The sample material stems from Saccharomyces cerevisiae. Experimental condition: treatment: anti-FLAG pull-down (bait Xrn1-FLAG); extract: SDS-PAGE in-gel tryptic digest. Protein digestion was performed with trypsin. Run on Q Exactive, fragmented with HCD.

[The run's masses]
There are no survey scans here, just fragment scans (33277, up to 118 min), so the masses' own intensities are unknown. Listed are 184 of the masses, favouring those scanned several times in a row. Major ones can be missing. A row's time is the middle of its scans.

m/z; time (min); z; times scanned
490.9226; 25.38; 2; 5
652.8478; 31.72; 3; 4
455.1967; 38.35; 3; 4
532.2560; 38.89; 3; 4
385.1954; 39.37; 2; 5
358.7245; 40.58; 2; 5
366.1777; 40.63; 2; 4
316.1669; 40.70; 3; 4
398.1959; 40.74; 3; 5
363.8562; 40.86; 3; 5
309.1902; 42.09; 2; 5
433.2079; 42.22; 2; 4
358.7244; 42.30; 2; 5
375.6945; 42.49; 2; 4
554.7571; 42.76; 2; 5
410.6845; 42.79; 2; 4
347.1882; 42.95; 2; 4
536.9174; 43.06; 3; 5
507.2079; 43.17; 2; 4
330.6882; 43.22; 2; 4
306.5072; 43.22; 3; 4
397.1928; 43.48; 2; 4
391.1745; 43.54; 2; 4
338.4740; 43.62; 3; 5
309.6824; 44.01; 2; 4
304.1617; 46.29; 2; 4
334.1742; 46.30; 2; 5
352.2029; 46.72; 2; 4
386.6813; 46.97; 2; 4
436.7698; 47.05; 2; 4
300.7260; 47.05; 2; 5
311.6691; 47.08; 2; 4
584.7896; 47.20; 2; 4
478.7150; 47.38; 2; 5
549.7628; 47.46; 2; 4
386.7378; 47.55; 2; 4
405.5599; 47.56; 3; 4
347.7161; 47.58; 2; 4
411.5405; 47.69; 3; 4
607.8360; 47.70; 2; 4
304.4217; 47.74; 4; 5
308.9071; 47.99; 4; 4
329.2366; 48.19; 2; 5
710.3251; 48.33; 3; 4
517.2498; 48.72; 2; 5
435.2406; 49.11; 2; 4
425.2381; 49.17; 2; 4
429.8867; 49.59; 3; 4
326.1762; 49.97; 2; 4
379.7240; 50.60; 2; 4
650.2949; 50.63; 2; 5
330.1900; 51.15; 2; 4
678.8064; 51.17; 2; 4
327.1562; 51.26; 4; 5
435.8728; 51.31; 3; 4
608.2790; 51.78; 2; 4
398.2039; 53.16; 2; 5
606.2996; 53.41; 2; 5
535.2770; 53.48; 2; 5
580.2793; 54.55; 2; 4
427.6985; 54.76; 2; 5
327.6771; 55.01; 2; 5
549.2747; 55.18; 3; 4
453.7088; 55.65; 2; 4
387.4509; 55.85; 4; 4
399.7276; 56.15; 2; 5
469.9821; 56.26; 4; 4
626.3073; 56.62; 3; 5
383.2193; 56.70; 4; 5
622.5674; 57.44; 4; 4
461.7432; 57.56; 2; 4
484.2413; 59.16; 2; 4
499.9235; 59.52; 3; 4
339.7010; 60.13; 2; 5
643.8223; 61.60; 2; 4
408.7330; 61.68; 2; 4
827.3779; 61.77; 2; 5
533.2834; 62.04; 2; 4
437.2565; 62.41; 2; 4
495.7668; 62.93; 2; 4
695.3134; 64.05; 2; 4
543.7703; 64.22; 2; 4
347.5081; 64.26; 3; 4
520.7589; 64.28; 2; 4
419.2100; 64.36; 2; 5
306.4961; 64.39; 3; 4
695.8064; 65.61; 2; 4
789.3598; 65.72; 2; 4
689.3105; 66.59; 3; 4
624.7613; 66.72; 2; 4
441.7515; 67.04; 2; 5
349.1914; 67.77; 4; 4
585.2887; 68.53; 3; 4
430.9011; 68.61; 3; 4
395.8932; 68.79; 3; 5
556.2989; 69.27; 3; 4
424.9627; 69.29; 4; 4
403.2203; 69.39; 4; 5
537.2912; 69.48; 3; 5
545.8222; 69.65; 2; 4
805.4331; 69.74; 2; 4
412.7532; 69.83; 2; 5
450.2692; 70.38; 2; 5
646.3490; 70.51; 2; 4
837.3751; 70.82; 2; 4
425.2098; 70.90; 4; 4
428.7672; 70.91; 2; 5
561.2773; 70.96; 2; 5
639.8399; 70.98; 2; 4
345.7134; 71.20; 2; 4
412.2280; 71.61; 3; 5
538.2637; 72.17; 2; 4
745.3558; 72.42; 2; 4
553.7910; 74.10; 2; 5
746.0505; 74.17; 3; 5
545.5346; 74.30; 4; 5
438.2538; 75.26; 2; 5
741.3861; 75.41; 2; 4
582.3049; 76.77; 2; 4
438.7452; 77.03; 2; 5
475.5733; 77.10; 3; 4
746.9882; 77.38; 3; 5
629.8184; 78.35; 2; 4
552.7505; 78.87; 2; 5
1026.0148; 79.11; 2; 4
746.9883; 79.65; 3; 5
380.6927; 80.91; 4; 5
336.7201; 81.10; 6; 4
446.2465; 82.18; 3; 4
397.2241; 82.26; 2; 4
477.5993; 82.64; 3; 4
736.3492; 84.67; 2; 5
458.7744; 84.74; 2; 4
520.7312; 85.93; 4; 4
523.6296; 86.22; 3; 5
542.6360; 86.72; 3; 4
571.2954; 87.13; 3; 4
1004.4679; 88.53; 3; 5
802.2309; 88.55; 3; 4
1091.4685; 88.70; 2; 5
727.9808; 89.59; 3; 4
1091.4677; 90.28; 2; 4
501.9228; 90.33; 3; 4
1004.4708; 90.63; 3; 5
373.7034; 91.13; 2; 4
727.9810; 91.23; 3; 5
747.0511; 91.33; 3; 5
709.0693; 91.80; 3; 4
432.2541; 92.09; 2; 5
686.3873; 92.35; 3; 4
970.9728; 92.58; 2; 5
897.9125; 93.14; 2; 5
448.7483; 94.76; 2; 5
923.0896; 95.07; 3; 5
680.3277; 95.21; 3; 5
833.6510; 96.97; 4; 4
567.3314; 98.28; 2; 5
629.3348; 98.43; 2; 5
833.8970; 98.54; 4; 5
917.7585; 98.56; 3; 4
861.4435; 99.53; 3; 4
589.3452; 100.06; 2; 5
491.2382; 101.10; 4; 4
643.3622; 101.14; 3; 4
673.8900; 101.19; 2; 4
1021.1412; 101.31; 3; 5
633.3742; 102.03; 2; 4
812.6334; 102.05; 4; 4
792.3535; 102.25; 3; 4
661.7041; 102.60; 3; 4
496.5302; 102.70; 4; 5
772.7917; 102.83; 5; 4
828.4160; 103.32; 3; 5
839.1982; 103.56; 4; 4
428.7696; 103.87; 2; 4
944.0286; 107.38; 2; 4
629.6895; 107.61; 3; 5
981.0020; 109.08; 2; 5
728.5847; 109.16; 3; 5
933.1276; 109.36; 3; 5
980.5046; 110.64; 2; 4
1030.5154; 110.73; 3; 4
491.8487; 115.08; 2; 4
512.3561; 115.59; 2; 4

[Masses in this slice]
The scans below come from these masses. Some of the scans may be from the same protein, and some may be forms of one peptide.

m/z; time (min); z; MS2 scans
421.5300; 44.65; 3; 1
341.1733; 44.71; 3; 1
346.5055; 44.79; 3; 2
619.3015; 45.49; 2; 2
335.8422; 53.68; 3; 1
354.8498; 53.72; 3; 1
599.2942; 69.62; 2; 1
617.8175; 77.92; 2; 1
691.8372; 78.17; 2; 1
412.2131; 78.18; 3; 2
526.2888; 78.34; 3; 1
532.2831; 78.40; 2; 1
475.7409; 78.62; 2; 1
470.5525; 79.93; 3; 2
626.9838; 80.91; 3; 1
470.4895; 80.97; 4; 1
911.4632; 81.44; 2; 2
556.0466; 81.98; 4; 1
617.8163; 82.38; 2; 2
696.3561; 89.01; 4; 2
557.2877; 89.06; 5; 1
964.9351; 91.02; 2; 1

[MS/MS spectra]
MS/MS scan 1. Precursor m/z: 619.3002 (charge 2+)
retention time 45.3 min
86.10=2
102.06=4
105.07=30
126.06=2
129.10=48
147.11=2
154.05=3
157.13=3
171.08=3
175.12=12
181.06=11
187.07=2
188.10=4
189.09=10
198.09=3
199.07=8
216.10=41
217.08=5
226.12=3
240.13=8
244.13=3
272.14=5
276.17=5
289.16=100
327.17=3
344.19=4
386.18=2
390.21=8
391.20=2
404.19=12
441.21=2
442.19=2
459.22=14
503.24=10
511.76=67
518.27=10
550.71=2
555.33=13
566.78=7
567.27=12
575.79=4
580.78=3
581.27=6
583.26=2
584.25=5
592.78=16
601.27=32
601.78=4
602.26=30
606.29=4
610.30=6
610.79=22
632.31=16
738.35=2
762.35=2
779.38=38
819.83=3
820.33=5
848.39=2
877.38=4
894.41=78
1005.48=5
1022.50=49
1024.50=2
Likeliest peptide: SQKDFNQNTR
Match confidence: 99%
Peak assignments: [(175.12, "y1"), (276.17, "y2"), (390.21, "y3"), (518.27, "y4"), (632.31, "y5"), (779.38, "y6"), (894.41, "y7"), (1022.50, "y8"), (511.76, "y8²⁺"), (575.79, "y9²⁺"), (216.10, "b2"), (344.19, "b3"), (459.22, "b4"), (606.29, "b5"), (848.39, "b7"), (762.35, "y6-NH3"), (877.38, "y7-NH3"), (1005.48, "y8-NH3"), (503.24, "y8-NH3²⁺"), (566.78, "y9-H2O²⁺"), (567.27, "y9-NH3²⁺"), (198.09, "b2-H2O"), (199.07, "b2-NH3"), (327.17, "b3-NH3"), (441.21, "b4-H2O"), (442.19, "b4-NH3"), (188.10, "a2"), (610.30, "precursor-H2O²⁺"), (610.79, "precursor-NH3²⁺"), (244.13, "int. KD")]

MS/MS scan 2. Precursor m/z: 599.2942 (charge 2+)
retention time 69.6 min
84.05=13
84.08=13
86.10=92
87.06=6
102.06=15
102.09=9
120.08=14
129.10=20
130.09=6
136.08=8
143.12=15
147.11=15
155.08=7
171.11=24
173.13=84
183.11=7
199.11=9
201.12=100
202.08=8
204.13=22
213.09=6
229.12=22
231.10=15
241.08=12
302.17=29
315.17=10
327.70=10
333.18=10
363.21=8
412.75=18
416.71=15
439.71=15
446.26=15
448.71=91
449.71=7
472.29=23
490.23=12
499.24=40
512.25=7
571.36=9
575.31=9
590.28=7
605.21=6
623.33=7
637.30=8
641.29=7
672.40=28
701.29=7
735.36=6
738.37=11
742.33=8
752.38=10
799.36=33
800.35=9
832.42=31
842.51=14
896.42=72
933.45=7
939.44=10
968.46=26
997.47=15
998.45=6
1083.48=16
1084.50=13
Likeliest peptide: SITPGTEFM(+15.99)AK
Match confidence: 99%
Peak assignments: [(147.11, "y1"), (799.36, "y7"), (896.42, "y8"), (448.71, "y8²⁺"), (997.47, "y9"), (499.24, "y9²⁺"), (201.12, "b2"), (302.17, "b3"), (129.10, "y1-H2O"), (130.09, "y1-NH3"), (832.42, "y8-CH4SO"), (416.71, "y8-CH4SO²⁺"), (439.71, "y8-H2O²⁺"), (490.23, "y9-H2O²⁺"), (183.11, "b2-H2O"), (173.13, "a2"), (155.08, "int. PG"), (171.11, "int. TP-CO"), (199.11, "int. TP"), (213.09, "int. TE-H2O"), (231.10, "int. TE"), (84.05, "immonium E-H2O"), (84.08, "immonium K-NH3"), (86.10, "immonium L/I"), (102.06, "immonium E"), (120.08, "immonium F")]

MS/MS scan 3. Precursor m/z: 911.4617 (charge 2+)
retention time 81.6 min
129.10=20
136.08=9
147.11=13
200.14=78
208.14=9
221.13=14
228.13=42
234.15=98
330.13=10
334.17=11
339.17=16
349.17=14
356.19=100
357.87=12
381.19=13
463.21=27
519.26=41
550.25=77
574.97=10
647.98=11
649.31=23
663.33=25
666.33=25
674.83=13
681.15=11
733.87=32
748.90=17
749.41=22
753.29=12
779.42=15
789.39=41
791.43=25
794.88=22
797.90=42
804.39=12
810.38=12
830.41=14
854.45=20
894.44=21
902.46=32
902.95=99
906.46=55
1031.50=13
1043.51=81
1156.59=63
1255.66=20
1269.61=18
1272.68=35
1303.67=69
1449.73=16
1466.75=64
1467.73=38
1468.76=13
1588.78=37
Likeliest peptide: NLQYFIHDKISNDSK
Match confidence: 99%
Peak assignments: [(147.11, "y1"), (234.15, "y2"), (349.17, "y3"), (463.21, "y4"), (550.25, "y5"), (663.33, "y6"), (791.43, "y7"), (906.46, "y8"), (1043.51, "y9"), (1156.59, "y10"), (1303.67, "y11"), (1466.75, "y12"), (733.87, "y12²⁺"), (797.90, "y13²⁺"), (854.45, "y14²⁺"), (228.13, "b2"), (356.19, "b3"), (519.26, "b4"), (666.33, "b5"), (779.42, "b6"), (1031.50, "b8"), (1272.68, "b10"), (1588.78, "b13"), (794.88, "b13²⁺"), (129.10, "y1-H2O"), (1449.73, "y12-NH3"), (789.39, "y13-NH3²⁺"), (339.17, "b3-NH3"), (649.31, "b5-NH3"), (1255.66, "b10-NH3"), (200.14, "a2"), (902.46, "precursor-H2O²⁺"), (902.95, "precursor-NH3²⁺"), (381.19, "int. HDK"), (136.08, "immonium Y")]

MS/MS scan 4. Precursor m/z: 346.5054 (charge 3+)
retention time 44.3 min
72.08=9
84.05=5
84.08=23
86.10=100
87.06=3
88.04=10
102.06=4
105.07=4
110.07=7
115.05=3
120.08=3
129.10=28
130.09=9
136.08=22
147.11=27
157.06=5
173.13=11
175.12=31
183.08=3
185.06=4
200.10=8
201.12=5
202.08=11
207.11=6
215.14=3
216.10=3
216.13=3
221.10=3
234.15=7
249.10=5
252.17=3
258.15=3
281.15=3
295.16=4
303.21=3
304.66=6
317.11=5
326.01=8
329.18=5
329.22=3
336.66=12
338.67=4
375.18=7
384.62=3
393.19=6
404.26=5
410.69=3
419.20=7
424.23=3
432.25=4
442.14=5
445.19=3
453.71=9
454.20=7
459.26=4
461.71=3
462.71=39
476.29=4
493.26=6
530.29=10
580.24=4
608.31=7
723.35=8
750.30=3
Likeliest peptide: ISNDSKW(+31.99)R
Match confidence: 90%
Peak assignments: [(175.12, "y1"), (393.19, "y2"), (608.31, "y4"), (304.66, "y4²⁺"), (723.35, "y5"), (419.20, "y6²⁺"), (462.71, "y7²⁺"), (201.12, "b2"), (375.18, "y2-H2O"), (410.69, "y6-NH3²⁺"), (453.71, "y7-H2O²⁺"), (454.20, "y7-NH3²⁺"), (173.13, "a2"), (202.08, "int. SN"), (216.13, "int. SK"), (317.11, "int. SND"), (84.08, "immonium K-NH3"), (86.10, "immonium L/I"), (87.06, "immonium N"), (88.04, "immonium D")]

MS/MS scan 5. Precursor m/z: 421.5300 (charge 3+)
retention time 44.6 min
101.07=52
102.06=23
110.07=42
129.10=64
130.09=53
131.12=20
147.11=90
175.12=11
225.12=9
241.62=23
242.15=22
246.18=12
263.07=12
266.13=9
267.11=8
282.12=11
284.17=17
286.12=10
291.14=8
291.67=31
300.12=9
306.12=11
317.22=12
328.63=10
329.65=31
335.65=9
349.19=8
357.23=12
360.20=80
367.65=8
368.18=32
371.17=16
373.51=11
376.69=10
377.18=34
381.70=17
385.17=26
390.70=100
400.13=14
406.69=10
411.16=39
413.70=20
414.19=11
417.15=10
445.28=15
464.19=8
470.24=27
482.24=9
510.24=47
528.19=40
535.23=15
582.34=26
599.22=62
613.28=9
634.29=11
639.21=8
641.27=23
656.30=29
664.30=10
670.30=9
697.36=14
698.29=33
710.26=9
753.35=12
Likeliest peptide: SGHEVPGEGEHK
Match confidence: 99%
Peak assignments: [(147.11, "y1"), (284.17, "y2"), (470.24, "y4"), (656.30, "y6"), (753.35, "y7"), (377.18, "y7²⁺"), (373.51, "y10³⁺"), (282.12, "b3"), (411.16, "b4"), (510.24, "b5"), (664.30, "b7"), (129.10, "y1-H2O"), (130.09, "y1-NH3"), (291.14, "y5-H2O²⁺"), (368.18, "y7-H2O²⁺"), (482.24, "y9-H2O²⁺"), (102.06, "immonium E"), (110.07, "immonium H")]

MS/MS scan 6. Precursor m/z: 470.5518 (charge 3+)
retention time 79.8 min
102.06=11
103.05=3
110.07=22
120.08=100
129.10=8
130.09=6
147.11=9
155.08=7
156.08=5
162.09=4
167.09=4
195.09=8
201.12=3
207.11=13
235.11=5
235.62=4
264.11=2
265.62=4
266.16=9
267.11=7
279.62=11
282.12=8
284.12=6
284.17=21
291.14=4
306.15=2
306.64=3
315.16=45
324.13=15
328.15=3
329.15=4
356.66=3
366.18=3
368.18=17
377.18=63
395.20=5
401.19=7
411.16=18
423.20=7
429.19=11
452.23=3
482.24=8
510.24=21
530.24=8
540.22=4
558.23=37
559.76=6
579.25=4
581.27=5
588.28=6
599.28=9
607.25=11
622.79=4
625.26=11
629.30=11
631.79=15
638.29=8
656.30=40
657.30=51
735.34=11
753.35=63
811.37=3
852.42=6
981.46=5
Compared with scan 5, this peptide measures about 147.07 Da heavier. Shared peaks include that scan's y1, y2, y6, y7 and y7²⁺. Moved by the same mass: that scan's b3 to 429.19 (b4 here), b4 to 558.23 (b5 here), b5 to 657.30 (b6 here), b7 to 811.37 (b8 here).
Likeliest peptide: FSGHEVPGEGEHK
Match confidence: 99%
Peak assignments: [(147.11, "y1"), (284.17, "y2"), (207.11, "y3²⁺"), (235.62, "y4²⁺"), (599.28, "y5"), (656.30, "y6"), (753.35, "y7"), (377.18, "y7²⁺"), (852.42, "y8"), (981.46, "y9"), (559.76, "y10²⁺"), (588.28, "y11²⁺"), (631.79, "y12²⁺"), (235.11, "b2"), (429.19, "b4"), (558.23, "b5"), (279.62, "b5²⁺"), (657.30, "b6"), (329.15, "b6²⁺"), (811.37, "b8"), (129.10, "y1-H2O"), (130.09, "y1-NH3"), (266.16, "y2-H2O"), (395.20, "y3-H2O"), (452.23, "y4-H2O"), (581.27, "y5-H2O"), (291.14, "y5-H2O²⁺"), (638.29, "y6-H2O"), (735.34, "y7-H2O"), (368.18, "y7-H2O²⁺"), (622.79, "y12-H2O²⁺"), (540.22, "b5-H2O"), (401.19, "a4"), (530.24, "a5"), (629.30, "a6"), (155.08, "int. PG"), (167.09, "int. GH-CO"), (195.09, "int. GH"), (264.11, "int. SGH-H2O"), (267.11, "int. HE"), (282.12, "int. SGH"), (284.12, "int. PGE"), (324.13, "int. GHE"), (366.18, "int. HEV"), (411.16, "int. SGHE"), (423.20, "int. GHEV"), (607.25, "int. PGEGEH"), (102.06, "immonium E"), (110.07, "immonium H"), (120.08, "immonium F")]

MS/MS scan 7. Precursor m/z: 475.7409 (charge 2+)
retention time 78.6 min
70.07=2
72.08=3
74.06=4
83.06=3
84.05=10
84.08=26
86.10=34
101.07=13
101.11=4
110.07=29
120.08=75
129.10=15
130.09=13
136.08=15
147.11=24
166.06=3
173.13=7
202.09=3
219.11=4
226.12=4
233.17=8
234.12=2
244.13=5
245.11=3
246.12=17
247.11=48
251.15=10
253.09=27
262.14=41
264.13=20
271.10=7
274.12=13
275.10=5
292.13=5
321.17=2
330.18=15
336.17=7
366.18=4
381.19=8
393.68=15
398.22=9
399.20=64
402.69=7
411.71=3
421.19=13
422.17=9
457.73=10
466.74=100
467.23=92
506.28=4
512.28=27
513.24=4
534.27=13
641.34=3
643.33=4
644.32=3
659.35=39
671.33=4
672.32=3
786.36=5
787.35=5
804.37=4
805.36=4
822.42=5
Likeliest peptide: QYFIHDK
Match confidence: 99%
Peak assignments: [(147.11, "y1"), (262.14, "y2"), (399.20, "y3"), (512.28, "y4"), (659.35, "y5"), (330.18, "y5²⁺"), (822.42, "y6"), (411.71, "y6²⁺"), (292.13, "b2"), (804.37, "b6"), (402.69, "b6²⁺"), (129.10, "y1-H2O"), (130.09, "y1-NH3"), (244.13, "y2-H2O"), (245.11, "y2-NH3"), (381.19, "y3-H2O"), (641.34, "y5-H2O"), (321.17, "y5-H2O²⁺"), (274.12, "b2-H2O"), (275.10, "b2-NH3"), (421.19, "b3-H2O"), (422.17, "b3-NH3"), (534.27, "b4-H2O"), (671.33, "b5-H2O"), (672.32, "b5-NH3"), (336.17, "b5-H2O²⁺"), (786.36, "b6-H2O"), (393.68, "b6-H2O²⁺"), (101.07, "a1"), (264.13, "a2"), (466.74, "precursor-H2O²⁺"), (467.23, "precursor-NH3²⁺"), (251.15, "int. IH"), (253.09, "int. HD"), (366.18, "int. IHD"), (398.22, "int. FIH"), (513.24, "int. FIHD"), (84.05, "immonium Q-NH3"), (84.08, "immonium K-NH3"), (86.10, "immonium L/I"), (101.11, "immonium K"), (110.07, "immonium H"), (120.08, "immonium F"), (136.08, "immonium Y")]

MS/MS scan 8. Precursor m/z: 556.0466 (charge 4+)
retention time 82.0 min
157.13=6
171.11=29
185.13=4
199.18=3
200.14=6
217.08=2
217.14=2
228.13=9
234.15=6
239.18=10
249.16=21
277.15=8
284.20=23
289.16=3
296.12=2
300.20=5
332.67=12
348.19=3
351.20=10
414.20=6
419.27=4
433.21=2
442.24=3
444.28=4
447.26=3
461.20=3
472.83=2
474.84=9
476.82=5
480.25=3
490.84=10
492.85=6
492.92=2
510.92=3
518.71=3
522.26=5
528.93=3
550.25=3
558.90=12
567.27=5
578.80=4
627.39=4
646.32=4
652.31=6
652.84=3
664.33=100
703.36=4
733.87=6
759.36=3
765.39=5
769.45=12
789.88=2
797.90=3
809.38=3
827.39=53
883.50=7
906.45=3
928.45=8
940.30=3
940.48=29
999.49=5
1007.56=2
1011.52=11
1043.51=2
Likeliest peptide: (+57.02)-LTKNLQYFIHDKISNDSK
Match confidence: 30%
Also possible: LTK(+57.02)NLQYFIHDKISNDSK (confidence 10%)
Same sequence; the site is what is uncertain.
Peak assignments (top candidate): [(234.15, "y2"), (550.25, "y5"), (906.45, "y8"), (1043.51, "y9"), (522.26, "y9²⁺"), (578.80, "y10²⁺"), (733.87, "y12²⁺"), (797.90, "y13²⁺"), (171.11, "b1"), (627.39, "b5")]

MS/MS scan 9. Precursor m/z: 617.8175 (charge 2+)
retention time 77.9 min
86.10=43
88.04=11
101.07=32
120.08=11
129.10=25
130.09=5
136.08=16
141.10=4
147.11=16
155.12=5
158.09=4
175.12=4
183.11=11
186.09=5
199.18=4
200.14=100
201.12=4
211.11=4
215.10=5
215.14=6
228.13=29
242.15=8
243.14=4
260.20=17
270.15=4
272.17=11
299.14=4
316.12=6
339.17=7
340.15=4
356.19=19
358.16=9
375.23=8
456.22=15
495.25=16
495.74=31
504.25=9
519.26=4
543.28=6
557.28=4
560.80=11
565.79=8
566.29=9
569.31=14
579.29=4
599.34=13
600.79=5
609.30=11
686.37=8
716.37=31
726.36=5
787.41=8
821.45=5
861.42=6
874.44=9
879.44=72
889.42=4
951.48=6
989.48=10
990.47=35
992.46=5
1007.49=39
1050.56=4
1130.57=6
Likeliest peptide: NLQYFIH(+57.02)DK
Match confidence: 45%
Also possible: NLQYFIHD(+57.02)K (confidence 25%)
Same sequence; the site is what is uncertain.
Peak assignments (top candidate): [(147.11, "y1"), (456.22, "y3"), (569.31, "y4"), (716.37, "y5"), (879.44, "y6"), (1007.49, "y7"), (504.25, "y7²⁺"), (560.80, "y8²⁺"), (228.13, "b2"), (356.19, "b3"), (519.26, "b4"), (129.10, "y1-H2O"), (130.09, "y1-NH3"), (989.48, "y7-H2O"), (990.47, "y7-NH3"), (495.25, "y7-H2O²⁺"), (495.74, "y7-NH3²⁺"), (211.11, "b2-NH3"), (339.17, "b3-NH3"), (200.14, "a2"), (609.30, "precursor-NH3²⁺"), (242.15, "int. LQ"), (86.10, "immonium L/I"), (88.04, "immonium D"), (101.07, "immonium Q"), (120.08, "immonium F"), (136.08, "immonium Y")]

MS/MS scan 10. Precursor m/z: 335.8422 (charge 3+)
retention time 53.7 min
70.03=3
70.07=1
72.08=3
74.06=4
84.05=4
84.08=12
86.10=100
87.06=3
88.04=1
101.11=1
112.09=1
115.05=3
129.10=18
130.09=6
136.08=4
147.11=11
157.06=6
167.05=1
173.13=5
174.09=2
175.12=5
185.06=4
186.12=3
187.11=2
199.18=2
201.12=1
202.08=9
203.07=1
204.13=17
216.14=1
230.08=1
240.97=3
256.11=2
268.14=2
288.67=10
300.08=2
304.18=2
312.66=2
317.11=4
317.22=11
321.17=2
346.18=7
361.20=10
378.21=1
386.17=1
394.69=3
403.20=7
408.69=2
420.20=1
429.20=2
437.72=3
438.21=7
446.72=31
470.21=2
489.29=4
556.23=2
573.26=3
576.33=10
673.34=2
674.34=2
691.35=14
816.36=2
Relative to scan 4, this peptide measures about 31.99 Da lighter. The peaks in common include that scan's b2 and y1. Moved by the same mass, divided by the ion's charge: scan 4's y2 to 361.20, y4 to 576.33, y4²⁺ to 288.67, y5 to 691.35, y6²⁺ to 403.20.
Likeliest peptide: ISNDSKWR
Match confidence: 99%
Peak assignments: [(175.12, "y1"), (361.20, "y2"), (489.29, "y3"), (576.33, "y4"), (288.67, "y4²⁺"), (691.35, "y5"), (346.18, "y5²⁺"), (403.20, "y6²⁺"), (446.72, "y7²⁺"), (201.12, "b2"), (673.34, "y5-H2O"), (394.69, "y6-NH3²⁺"), (437.72, "y7-H2O²⁺"), (438.21, "y7-NH3²⁺"), (173.13, "a2"), (174.09, "int. SN-CO"), (185.06, "int. DS-H2O"), (202.08, "int. SN"), (203.07, "int. DS"), (216.14, "int. SK"), (230.08, "int. ND"), (317.11, "int. SND"), (84.08, "immonium K-NH3"), (86.10, "immonium L/I"), (87.06, "immonium N"), (88.04, "immonium D"), (101.11, "immonium K"), (112.09, "immonium R-NH3")]

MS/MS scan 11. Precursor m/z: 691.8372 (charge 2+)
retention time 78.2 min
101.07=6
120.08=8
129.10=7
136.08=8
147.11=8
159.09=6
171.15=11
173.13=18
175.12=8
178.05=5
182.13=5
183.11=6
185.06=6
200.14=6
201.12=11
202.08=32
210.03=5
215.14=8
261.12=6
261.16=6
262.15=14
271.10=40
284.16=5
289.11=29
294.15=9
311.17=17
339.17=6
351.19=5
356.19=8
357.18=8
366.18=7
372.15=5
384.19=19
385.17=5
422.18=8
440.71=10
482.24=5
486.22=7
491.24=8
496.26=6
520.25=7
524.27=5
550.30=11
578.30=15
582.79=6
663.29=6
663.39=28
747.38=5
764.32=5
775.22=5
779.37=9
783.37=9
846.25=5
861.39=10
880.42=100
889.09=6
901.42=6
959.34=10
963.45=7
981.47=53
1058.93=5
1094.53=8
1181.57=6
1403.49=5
Likeliest peptide: SNSITPGTEFMAK
Match confidence: 99%
Peak assignments: [(147.11, "y1"), (496.26, "y4"), (783.37, "y7"), (880.42, "y8"), (440.71, "y8²⁺"), (981.47, "y9"), (491.24, "y9²⁺"), (1094.53, "y10"), (1181.57, "y11"), (202.08, "b2"), (289.11, "b3"), (129.10, "y1-H2O"), (200.14, "y2-H2O"), (201.12, "y2-NH3"), (963.45, "y9-H2O"), (482.24, "y9-H2O²⁺"), (582.79, "y11-NH3²⁺"), (185.06, "b2-NH3"), (271.10, "b3-H2O"), (384.19, "b4-H2O"), (385.17, "b4-NH3"), (486.22, "b5-NH3"), (261.12, "a3"), (215.14, "int. IT"), (357.18, "int. TPGT"), (120.08, "immonium F")]

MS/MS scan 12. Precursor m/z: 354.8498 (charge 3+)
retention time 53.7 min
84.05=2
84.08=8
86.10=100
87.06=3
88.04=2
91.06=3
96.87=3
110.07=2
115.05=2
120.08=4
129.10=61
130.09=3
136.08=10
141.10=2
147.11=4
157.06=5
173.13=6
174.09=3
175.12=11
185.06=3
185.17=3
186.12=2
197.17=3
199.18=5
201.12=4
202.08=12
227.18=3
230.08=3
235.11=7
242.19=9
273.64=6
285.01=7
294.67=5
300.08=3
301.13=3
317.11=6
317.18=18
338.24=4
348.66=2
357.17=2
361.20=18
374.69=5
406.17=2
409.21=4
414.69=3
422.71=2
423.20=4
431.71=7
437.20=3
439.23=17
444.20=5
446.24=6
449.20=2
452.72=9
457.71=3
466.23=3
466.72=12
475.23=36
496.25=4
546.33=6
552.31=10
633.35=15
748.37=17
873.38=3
Relative to scan 10, this peptide measures about 57.02 Da heavier. The peaks in common include that scan's b2, y1 and y2. Moved by the same mass, divided by the ion's charge: that scan's y4 to 633.35, y4²⁺ to 317.18, y5 to 748.37, y5²⁺ to 374.69, y6²⁺ to 431.71.
Likeliest peptide: ISNDSK(+57.02)WR
Match confidence: 75%
Peak assignments: [(175.12, "y1"), (361.20, "y2"), (633.35, "y4"), (317.18, "y4²⁺"), (748.37, "y5"), (374.69, "y5²⁺"), (431.71, "y6²⁺"), (475.23, "y7²⁺"), (201.12, "b2"), (422.71, "y6-H2O²⁺"), (423.20, "y6-NH3²⁺"), (466.23, "y7-H2O²⁺"), (466.72, "y7-NH3²⁺"), (173.13, "a2"), (174.09, "int. SN-CO"), (202.08, "int. SN"), (230.08, "int. ND"), (317.11, "int. SND"), (86.10, "immonium L/I"), (87.06, "immonium N"), (88.04, "immonium D")]

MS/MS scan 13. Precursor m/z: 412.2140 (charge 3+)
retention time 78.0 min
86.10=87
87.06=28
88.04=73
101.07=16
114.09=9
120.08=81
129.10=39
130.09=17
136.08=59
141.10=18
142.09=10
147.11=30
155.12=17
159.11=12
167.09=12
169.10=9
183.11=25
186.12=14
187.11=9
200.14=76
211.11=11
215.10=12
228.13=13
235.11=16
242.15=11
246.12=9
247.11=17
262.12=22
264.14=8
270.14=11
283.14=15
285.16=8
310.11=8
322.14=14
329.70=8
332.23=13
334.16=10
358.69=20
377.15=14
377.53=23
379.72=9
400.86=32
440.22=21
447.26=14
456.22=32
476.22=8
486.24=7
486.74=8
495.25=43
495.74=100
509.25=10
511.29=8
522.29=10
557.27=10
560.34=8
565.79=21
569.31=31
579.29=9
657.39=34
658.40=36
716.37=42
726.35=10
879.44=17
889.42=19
Relative to scan 3, this peptide measures about 587.29 Da lighter. Shared peaks include scan 3's b2 and y1. Moved by the same mass, divided by the ion's charge: scan 3's y9 to 456.22 (y3 here), y10 to 569.31 (y4 here), y11 to 716.37 (y5 here), y12²⁺ to 440.22 (y6²⁺ here).
Likeliest peptide: NLQYFIH(+57.02)DK
Match confidence: 50%
Also possible: NLQYFIHD(+57.02)K (confidence 25%)
Same sequence; the site is what is uncertain.
Peak assignments (top candidate): [(147.11, "y1"), (456.22, "y3"), (569.31, "y4"), (285.16, "y4²⁺"), (716.37, "y5"), (358.69, "y5²⁺"), (879.44, "y6"), (440.22, "y6²⁺"), (228.13, "b2"), (129.10, "y1-H2O"), (130.09, "y1-NH3"), (495.25, "y7-H2O²⁺"), (495.74, "y7-NH3²⁺"), (211.11, "b2-NH3"), (87.06, "a1"), (200.14, "a2"), (242.15, "int. LQ"), (310.11, "int. H(+57.02)D"), (86.10, "immonium L/I"), (88.04, "immonium D"), (101.07, "immonium Q"), (120.08, "immonium F"), (136.08, "immonium Y")]

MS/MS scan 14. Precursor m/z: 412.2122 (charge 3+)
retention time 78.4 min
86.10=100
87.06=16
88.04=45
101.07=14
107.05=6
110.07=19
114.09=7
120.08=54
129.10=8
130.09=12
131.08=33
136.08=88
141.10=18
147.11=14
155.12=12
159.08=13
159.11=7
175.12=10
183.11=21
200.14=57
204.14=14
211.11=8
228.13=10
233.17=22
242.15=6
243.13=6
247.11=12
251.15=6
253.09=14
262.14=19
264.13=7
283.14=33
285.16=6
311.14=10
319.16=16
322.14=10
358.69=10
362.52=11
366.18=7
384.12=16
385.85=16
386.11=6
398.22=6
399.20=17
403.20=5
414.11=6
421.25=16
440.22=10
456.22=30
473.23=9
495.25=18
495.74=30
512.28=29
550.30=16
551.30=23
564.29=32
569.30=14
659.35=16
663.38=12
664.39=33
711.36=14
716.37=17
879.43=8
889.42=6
Likeliest peptide: NLQYFIH(+57.02)DK
Match confidence: 45%
Also possible: NLQYFIHD(+57.02)K (confidence 25%)
Same sequence; the site is what is uncertain.
Peak assignments (top candidate): [(147.11, "y1"), (262.14, "y2"), (456.22, "y3"), (569.30, "y4"), (285.16, "y4²⁺"), (716.37, "y5"), (358.69, "y5²⁺"), (879.43, "y6"), (440.22, "y6²⁺"), (228.13, "b2"), (129.10, "y1-H2O"), (130.09, "y1-NH3"), (495.25, "y7-H2O²⁺"), (495.74, "y7-NH3²⁺"), (211.11, "b2-NH3"), (87.06, "a1"), (200.14, "a2"), (242.15, "int. LQ"), (283.14, "int. YF-CO"), (311.14, "int. YF"), (86.10, "immonium L/I"), (88.04, "immonium D"), (101.07, "immonium Q"), (110.07, "immonium H"), (120.08, "immonium F"), (136.08, "immonium Y")]

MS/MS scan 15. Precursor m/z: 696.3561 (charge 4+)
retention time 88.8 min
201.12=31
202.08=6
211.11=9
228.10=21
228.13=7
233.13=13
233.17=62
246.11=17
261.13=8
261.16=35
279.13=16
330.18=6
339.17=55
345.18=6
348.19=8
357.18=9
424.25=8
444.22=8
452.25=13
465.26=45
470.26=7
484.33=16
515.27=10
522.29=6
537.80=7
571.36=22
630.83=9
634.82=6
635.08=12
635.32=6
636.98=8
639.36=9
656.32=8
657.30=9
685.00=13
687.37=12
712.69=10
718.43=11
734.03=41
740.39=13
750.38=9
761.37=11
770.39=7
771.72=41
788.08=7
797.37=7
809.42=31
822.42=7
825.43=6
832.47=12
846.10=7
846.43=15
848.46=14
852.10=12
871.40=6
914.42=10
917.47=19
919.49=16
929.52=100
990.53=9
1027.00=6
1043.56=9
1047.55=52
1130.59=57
Likeliest peptide: EVQIIFSGHEVPGEGEHKIM(+15.99)NFIR
Match confidence: 90%
Peak assignments: [(537.80, "y8²⁺"), (630.83, "y10²⁺"), (515.27, "y13³⁺"), (636.98, "y16³⁺"), (1027.00, "y18²⁺"), (685.00, "y18³⁺"), (734.03, "y19³⁺"), (771.72, "y20³⁺"), (852.10, "y22³⁺"), (357.18, "b3"), (470.26, "b4"), (211.11, "b2-H2O"), (339.17, "b3-H2O"), (452.25, "b4-H2O"), (201.12, "a2"), (330.18, "int. IFS-H2O"), (348.19, "int. IFS")]

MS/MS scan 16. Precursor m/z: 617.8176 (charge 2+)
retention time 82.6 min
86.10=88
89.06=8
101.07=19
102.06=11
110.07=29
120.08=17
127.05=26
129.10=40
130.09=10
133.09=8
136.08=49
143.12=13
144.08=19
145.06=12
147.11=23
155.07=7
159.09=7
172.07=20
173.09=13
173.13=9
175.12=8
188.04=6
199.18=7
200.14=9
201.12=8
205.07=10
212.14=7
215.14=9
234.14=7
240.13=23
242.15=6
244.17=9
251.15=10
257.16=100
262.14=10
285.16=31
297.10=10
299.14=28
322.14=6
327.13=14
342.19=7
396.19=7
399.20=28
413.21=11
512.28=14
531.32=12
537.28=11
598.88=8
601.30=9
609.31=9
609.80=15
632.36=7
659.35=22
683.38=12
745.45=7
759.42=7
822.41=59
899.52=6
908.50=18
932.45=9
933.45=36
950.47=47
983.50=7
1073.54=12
Against scan 7, the neutral mass is about 284.15 Da heavier. Shared peaks include scan 7's y1, y2, y3, y4, y5 and y6.
Likeliest peptide: (+57.02)-NLQYFIHDK
Match confidence: 85%
Peak assignments: [(147.11, "y1"), (262.14, "y2"), (399.20, "y3"), (512.28, "y4"), (659.35, "y5"), (822.41, "y6"), (950.47, "y7"), (172.07, "b1"), (285.16, "b2"), (413.21, "b3"), (129.10, "y1-H2O"), (130.09, "y1-NH3"), (932.45, "y7-H2O"), (933.45, "y7-NH3"), (396.19, "b3-NH3"), (144.08, "a1"), (257.16, "a2"), (242.15, "int. LQ"), (251.15, "int. IH"), (86.10, "immonium L/I"), (101.07, "immonium Q"), (110.07, "immonium H"), (120.08, "immonium F"), (136.08, "immonium Y")]

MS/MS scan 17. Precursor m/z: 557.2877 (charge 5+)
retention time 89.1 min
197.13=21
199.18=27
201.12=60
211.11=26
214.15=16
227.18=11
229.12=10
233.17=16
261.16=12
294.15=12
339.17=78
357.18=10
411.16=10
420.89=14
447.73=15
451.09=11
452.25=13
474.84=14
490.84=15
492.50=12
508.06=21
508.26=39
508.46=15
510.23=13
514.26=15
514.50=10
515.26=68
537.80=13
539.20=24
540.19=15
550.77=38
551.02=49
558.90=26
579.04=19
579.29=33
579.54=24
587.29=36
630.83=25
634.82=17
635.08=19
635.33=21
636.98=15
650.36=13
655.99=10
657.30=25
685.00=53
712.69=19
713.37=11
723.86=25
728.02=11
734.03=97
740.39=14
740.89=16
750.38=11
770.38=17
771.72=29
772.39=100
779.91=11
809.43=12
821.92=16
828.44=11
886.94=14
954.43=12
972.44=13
Same neutral mass as scan 15, in a different charge state and at about the same time. Shared peaks include scan 15's b3, y8²⁺, y10²⁺, y13³⁺, y16³⁺, y18³⁺, y19³⁺ and y20³⁺.
Likeliest peptide: EVQIIFSGHEVPGEGEHKIM(+15.99)NFIR
Match confidence: 99%
Peak assignments: [(809.43, "y6"), (537.80, "y8²⁺"), (630.83, "y10²⁺"), (420.89, "y10³⁺"), (723.86, "y12²⁺"), (772.39, "y13²⁺"), (515.26, "y13³⁺"), (821.92, "y14²⁺"), (636.98, "y16³⁺"), (655.99, "y17³⁺"), (685.00, "y18³⁺"), (734.03, "y19³⁺"), (771.72, "y20³⁺"), (229.12, "b2"), (357.18, "b3"), (740.39, "y13-CH4SO²⁺"), (211.11, "b2-H2O"), (339.17, "b3-H2O"), (452.25, "b4-H2O"), (201.12, "a2"), (197.13, "int. VP"), (199.18, "int. II-CO"), (227.18, "int. II"), (233.17, "int. IF-CO"), (261.16, "int. IF"), (411.16, "int. SGHE")]

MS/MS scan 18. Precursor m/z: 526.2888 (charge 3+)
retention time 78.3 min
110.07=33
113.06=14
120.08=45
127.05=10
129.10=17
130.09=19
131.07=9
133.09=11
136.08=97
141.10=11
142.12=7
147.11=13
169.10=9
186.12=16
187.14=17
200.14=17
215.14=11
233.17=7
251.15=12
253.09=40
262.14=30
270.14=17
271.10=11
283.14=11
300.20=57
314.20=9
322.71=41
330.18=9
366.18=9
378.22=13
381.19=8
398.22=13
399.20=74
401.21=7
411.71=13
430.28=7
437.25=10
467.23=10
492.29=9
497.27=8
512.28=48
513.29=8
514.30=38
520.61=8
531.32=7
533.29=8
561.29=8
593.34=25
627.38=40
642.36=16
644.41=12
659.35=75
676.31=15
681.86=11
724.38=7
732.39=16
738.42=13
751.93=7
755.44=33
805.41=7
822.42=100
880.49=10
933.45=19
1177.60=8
Against scan 16, the neutral mass is about 342.22 Da heavier. Recurring here: that scan's y1, y2, y3, y4, y5 and y6. Moved by the same mass: scan 16's b1 to 514.30 (b4 here), b2 to 627.38 (b5 here), b3 to 755.44 (b6 here).
Likeliest peptide: LTK(+57.02)NLQYFIHDK
Match confidence: 90%
Peak assignments: [(147.11, "y1"), (262.14, "y2"), (399.20, "y3"), (512.28, "y4"), (659.35, "y5"), (330.18, "y5²⁺"), (822.42, "y6"), (411.71, "y6²⁺"), (1177.60, "y9"), (681.86, "y10²⁺"), (732.39, "y11²⁺"), (215.14, "b2"), (514.30, "b4"), (627.38, "b5"), (314.20, "b5²⁺"), (755.44, "b6"), (378.22, "b6²⁺"), (533.29, "b8²⁺"), (129.10, "y1-H2O"), (130.09, "y1-NH3"), (381.19, "y3-H2O"), (933.45, "y7-NH3"), (467.23, "y7-NH3²⁺"), (497.27, "b4-NH3"), (738.42, "b6-NH3"), (187.14, "a2"), (520.61, "precursor-NH3³⁺"), (251.15, "int. IH"), (253.09, "int. HD"), (366.18, "int. IHD"), (398.22, "int. FIH"), (401.21, "int. TK(+57.02)N"), (561.29, "int. YFIH"), (110.07, "immonium H"), (120.08, "immonium F"), (136.08, "immonium Y")]

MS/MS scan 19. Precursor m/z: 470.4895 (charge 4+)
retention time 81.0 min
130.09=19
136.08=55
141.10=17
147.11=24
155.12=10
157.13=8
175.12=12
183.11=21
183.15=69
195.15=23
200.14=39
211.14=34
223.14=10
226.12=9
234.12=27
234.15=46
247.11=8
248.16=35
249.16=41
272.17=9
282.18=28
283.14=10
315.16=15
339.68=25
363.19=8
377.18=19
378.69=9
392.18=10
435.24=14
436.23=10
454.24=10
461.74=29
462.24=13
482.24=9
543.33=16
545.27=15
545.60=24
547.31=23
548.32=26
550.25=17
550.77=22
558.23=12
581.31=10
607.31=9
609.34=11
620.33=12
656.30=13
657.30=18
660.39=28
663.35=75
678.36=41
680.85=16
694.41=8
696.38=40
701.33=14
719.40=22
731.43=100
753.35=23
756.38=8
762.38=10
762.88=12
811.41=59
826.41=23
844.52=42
Likeliest peptide: NLQYFIHDK(+57.02)ISNDSK
Match confidence: 40%
Also possible: NLQYFIHD(+57.02)KISNDSK (confidence 20%); NLQYFIH(+57.02)DKISNDSK (confidence 10%)
Same sequence; the site is what is uncertain.
Peak assignments (top candidate): [(147.11, "y1"), (234.15, "y2"), (550.25, "y5"), (482.24, "y8²⁺"), (550.77, "y9²⁺"), (607.31, "y10²⁺"), (680.85, "y11²⁺"), (454.24, "y11³⁺"), (762.38, "y12²⁺"), (826.41, "y13²⁺"), (130.09, "y1-NH3"), (200.14, "a2"), (136.08, "immonium Y"), (762.88, "y12²⁺ iso1")]

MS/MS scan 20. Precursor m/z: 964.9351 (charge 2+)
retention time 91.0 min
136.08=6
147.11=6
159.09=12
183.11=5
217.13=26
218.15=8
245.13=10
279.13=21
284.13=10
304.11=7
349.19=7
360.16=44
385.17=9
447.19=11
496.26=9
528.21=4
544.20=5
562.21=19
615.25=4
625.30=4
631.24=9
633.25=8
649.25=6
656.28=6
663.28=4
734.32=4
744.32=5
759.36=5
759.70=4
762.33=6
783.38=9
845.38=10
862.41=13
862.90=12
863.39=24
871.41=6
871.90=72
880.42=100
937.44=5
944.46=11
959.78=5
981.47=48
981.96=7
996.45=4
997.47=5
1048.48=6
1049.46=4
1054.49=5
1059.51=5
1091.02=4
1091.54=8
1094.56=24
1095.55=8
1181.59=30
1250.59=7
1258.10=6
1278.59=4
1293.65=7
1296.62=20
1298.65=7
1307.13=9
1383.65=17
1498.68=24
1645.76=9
Against scan 11, the neutral mass is about 546.20 Da heavier. Shared peaks include scan 11's y1, y4, y8, y9 and y11.
Likeliest peptide: GEPFDSN(+0.98)SITPGTEFMAK
Match confidence: 99%
Peak assignments: [(147.11, "y1"), (218.15, "y2"), (349.19, "y3"), (496.26, "y4"), (625.30, "y5"), (880.42, "y8"), (981.47, "y9"), (1094.56, "y10"), (1181.59, "y11"), (1296.62, "y12"), (1383.65, "y13"), (1498.68, "y14"), (1645.76, "y15"), (871.90, "y16²⁺"), (284.13, "b3"), (633.25, "b6"), (862.41, "y8-H2O"), (862.90, "y16-H2O²⁺"), (528.21, "b5-H2O"), (217.13, "int. PF-CO"), (245.13, "int. PF"), (360.16, "int. PFD"), (385.17, "int. PGTE"), (447.19, "int. PFDS"), (562.21, "int. PFDSN(+0.98)"), (649.25, "int. PFDSN(+0.98)S")]

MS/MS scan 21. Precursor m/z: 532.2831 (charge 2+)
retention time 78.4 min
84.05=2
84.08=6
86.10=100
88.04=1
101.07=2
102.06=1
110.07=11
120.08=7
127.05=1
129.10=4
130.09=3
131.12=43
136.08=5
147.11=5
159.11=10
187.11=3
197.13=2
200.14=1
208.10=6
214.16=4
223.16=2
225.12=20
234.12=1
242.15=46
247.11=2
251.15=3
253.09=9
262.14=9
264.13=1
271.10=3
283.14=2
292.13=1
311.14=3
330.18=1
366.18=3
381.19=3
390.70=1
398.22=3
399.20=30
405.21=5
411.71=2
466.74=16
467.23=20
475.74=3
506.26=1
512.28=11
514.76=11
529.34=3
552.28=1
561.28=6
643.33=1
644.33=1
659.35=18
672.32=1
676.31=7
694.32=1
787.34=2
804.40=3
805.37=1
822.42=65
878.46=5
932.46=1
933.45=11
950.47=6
Against scan 7, this peptide measures about 113.08 Da heavier. Recurring here: that scan's y1, y2, y3, y4, y5, y5²⁺, y6 and y6²⁺. Moved by the same mass: scan 7's b2 to 405.21 (b3 here).
Likeliest peptide: LQYFIHDK
Match confidence: 99%
Peak assignments: [(147.11, "y1"), (262.14, "y2"), (399.20, "y3"), (512.28, "y4"), (659.35, "y5"), (330.18, "y5²⁺"), (822.42, "y6"), (411.71, "y6²⁺"), (950.47, "y7"), (475.74, "y7²⁺"), (242.15, "b2"), (405.21, "b3"), (552.28, "b4"), (129.10, "y1-H2O"), (130.09, "y1-NH3"), (381.19, "y3-H2O"), (804.40, "y6-H2O"), (932.46, "y7-H2O"), (933.45, "y7-NH3"), (466.74, "y7-H2O²⁺"), (467.23, "y7-NH3²⁺"), (225.12, "b2-NH3"), (214.16, "a2"), (223.16, "int. IH-CO"), (251.15, "int. IH"), (253.09, "int. HD"), (264.13, "int. QY-CO"), (283.14, "int. YF-CO"), (292.13, "int. QY"), (311.14, "int. YF"), (366.18, "int. IHD"), (398.22, "int. FIH"), (561.28, "int. YFIH"), (84.05, "immonium Q-NH3"), (84.08, "immonium K-NH3"), (86.10, "immonium L/I"), (88.04, "immonium D"), (101.07, "immonium Q"), (110.07, "immonium H"), (120.08, "immonium F"), (136.08, "immonium Y")]

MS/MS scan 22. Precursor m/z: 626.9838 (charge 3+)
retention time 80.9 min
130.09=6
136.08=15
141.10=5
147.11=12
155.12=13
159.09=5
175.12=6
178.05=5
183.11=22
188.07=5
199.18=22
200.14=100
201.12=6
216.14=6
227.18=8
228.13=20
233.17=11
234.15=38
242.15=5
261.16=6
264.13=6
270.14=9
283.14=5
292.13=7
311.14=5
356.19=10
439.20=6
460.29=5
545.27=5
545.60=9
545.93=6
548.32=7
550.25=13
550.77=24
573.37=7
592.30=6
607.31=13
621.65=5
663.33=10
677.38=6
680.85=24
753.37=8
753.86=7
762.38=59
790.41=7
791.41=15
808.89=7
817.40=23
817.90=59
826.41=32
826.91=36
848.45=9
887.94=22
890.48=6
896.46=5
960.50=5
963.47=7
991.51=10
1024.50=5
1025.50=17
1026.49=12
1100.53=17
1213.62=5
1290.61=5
Against scan 3, this peptide measures about 57.02 Da heavier. Shared peaks include scan 3's b2, b3, y1, y2, y5 and y6. Moved by the same mass, divided by the ion's charge: that scan's y7 to 848.45, y8 to 963.47, y9 to 1100.53, y10 to 1213.62, y12²⁺ to 762.38.
Likeliest peptide: NLQYFIHDK(+57.02)ISNDSK
Match confidence: 70%
Peak assignments: [(147.11, "y1"), (234.15, "y2"), (550.25, "y5"), (663.33, "y6"), (848.45, "y7"), (963.47, "y8"), (1100.53, "y9"), (550.77, "y9²⁺"), (1213.62, "y10"), (607.31, "y10²⁺"), (680.85, "y11²⁺"), (762.38, "y12²⁺"), (826.41, "y13²⁺"), (228.13, "b2"), (356.19, "b3"), (130.09, "y1-NH3"), (216.14, "y2-H2O"), (753.37, "y12-H2O²⁺"), (753.86, "y12-NH3²⁺"), (817.40, "y13-H2O²⁺"), (817.90, "y13-NH3²⁺"), (200.14, "a2"), (183.11, "int. IS-H2O"), (201.12, "int. IS"), (233.17, "int. FI-CO"), (242.15, "int. LQ"), (261.16, "int. FI"), (264.13, "int. QY-CO"), (283.14, "int. YF-CO"), (292.13, "int. QY"), (311.14, "int. YF"), (439.20, "int. QYF"), (136.08, "immonium Y"), (826.91, "y13²⁺ iso1")]

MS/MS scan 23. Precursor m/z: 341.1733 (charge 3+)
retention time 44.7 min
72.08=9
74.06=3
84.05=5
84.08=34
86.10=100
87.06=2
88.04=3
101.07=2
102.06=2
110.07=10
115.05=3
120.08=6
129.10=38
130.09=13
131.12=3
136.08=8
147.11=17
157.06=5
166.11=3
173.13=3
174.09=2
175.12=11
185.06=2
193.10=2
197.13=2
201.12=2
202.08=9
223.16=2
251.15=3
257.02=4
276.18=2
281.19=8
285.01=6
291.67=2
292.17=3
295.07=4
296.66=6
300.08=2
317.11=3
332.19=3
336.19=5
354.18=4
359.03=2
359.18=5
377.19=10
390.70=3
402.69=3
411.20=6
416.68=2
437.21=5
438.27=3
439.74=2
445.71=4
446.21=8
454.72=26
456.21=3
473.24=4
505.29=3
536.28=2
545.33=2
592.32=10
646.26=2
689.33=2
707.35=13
Relative to scan 10, the neutral mass is about 15.99 Da heavier. Recurring here: that scan's b2 and y1. Shifted by that mass, divided by the ion's charge: scan 10's y2 to 377.19, y3 to 505.29, y4 to 592.32, y4²⁺ to 296.66, y5 to 707.35.
Likeliest peptide: ISNDSKW(+15.99)R
Match confidence: 90%
Peak assignments: [(175.12, "y1"), (377.19, "y2"), (505.29, "y3"), (592.32, "y4"), (296.66, "y4²⁺"), (707.35, "y5"), (354.18, "y5²⁺"), (411.20, "y6²⁺"), (454.72, "y7²⁺"), (201.12, "b2"), (359.18, "y2-H2O"), (689.33, "y5-H2O"), (402.69, "y6-NH3²⁺"), (445.71, "y7-H2O²⁺"), (173.13, "a2"), (174.09, "int. SN-CO"), (202.08, "int. SN"), (317.11, "int. SND"), (84.08, "immonium K-NH3"), (86.10, "immonium L/I"), (87.06, "immonium N"), (88.04, "immonium D")]

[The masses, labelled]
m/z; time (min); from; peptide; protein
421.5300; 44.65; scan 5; SGHEVPGEGEHK; XRN1
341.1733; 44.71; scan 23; ISNDSKW(+15.99)R; XRN1
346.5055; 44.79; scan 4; ISNDSKW(+31.99)R; XRN1
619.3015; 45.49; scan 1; SQKDFNQNTR; XRN1
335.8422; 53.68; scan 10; ISNDSKWR; XRN1
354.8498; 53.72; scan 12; ISNDSK(+57.02)WR (uncertain); XRN1, if the peptide is right
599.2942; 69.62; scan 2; SITPGTEFM(+15.99)AK; XRN1
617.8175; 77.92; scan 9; NLQYFIH(+57.02)DK (only a guess); XRN1, if the peptide is right
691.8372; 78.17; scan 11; SNSITPGTEFMAK; XRN1
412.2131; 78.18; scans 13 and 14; NLQYFIH(+57.02)DK (uncertain); XRN1, if the peptide is right
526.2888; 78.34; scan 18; LTK(+57.02)NLQYFIHDK; XRN1
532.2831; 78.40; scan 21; LQYFIHDK; XRN1
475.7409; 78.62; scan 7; QYFIHDK; XRN1
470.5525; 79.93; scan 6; FSGHEVPGEGEHK; XRN1
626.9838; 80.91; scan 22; NLQYFIHDK(+57.02)ISNDSK (uncertain); XRN1, if the peptide is right
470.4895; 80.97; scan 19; NLQYFIHDK(+57.02)ISNDSK (only a guess); XRN1, if the peptide is right
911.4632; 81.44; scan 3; NLQYFIHDKISNDSK; XRN1
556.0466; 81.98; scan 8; (+57.02)-LTKNLQYFIHDKISNDSK (only a guess); XRN1, if the peptide is right
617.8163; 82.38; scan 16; (+57.02)-NLQYFIHDK; XRN1
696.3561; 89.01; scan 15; EVQIIFSGHEVPGEGEHKIM(+15.99)NFIR; XRN1
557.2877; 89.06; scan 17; EVQIIFSGHEVPGEGEHKIM(+15.99)NFIR; XRN1
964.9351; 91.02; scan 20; GEPFDSN(+0.98)SITPGTEFMAK; XRN1

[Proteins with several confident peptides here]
- Scans 1, 2, 3, 4, 5, 6, 7, 10, 11, 15, 16, 17, 18, 20, 21 and 23: 13 peptides of 5'-3' exoribonuclease 1 (XRN1, P22147). These scans cover residues 125-186 and 190-199 of its 1528 residues. Scans 8, 9, 12, 13, 14, 19 and 22 may belong here too.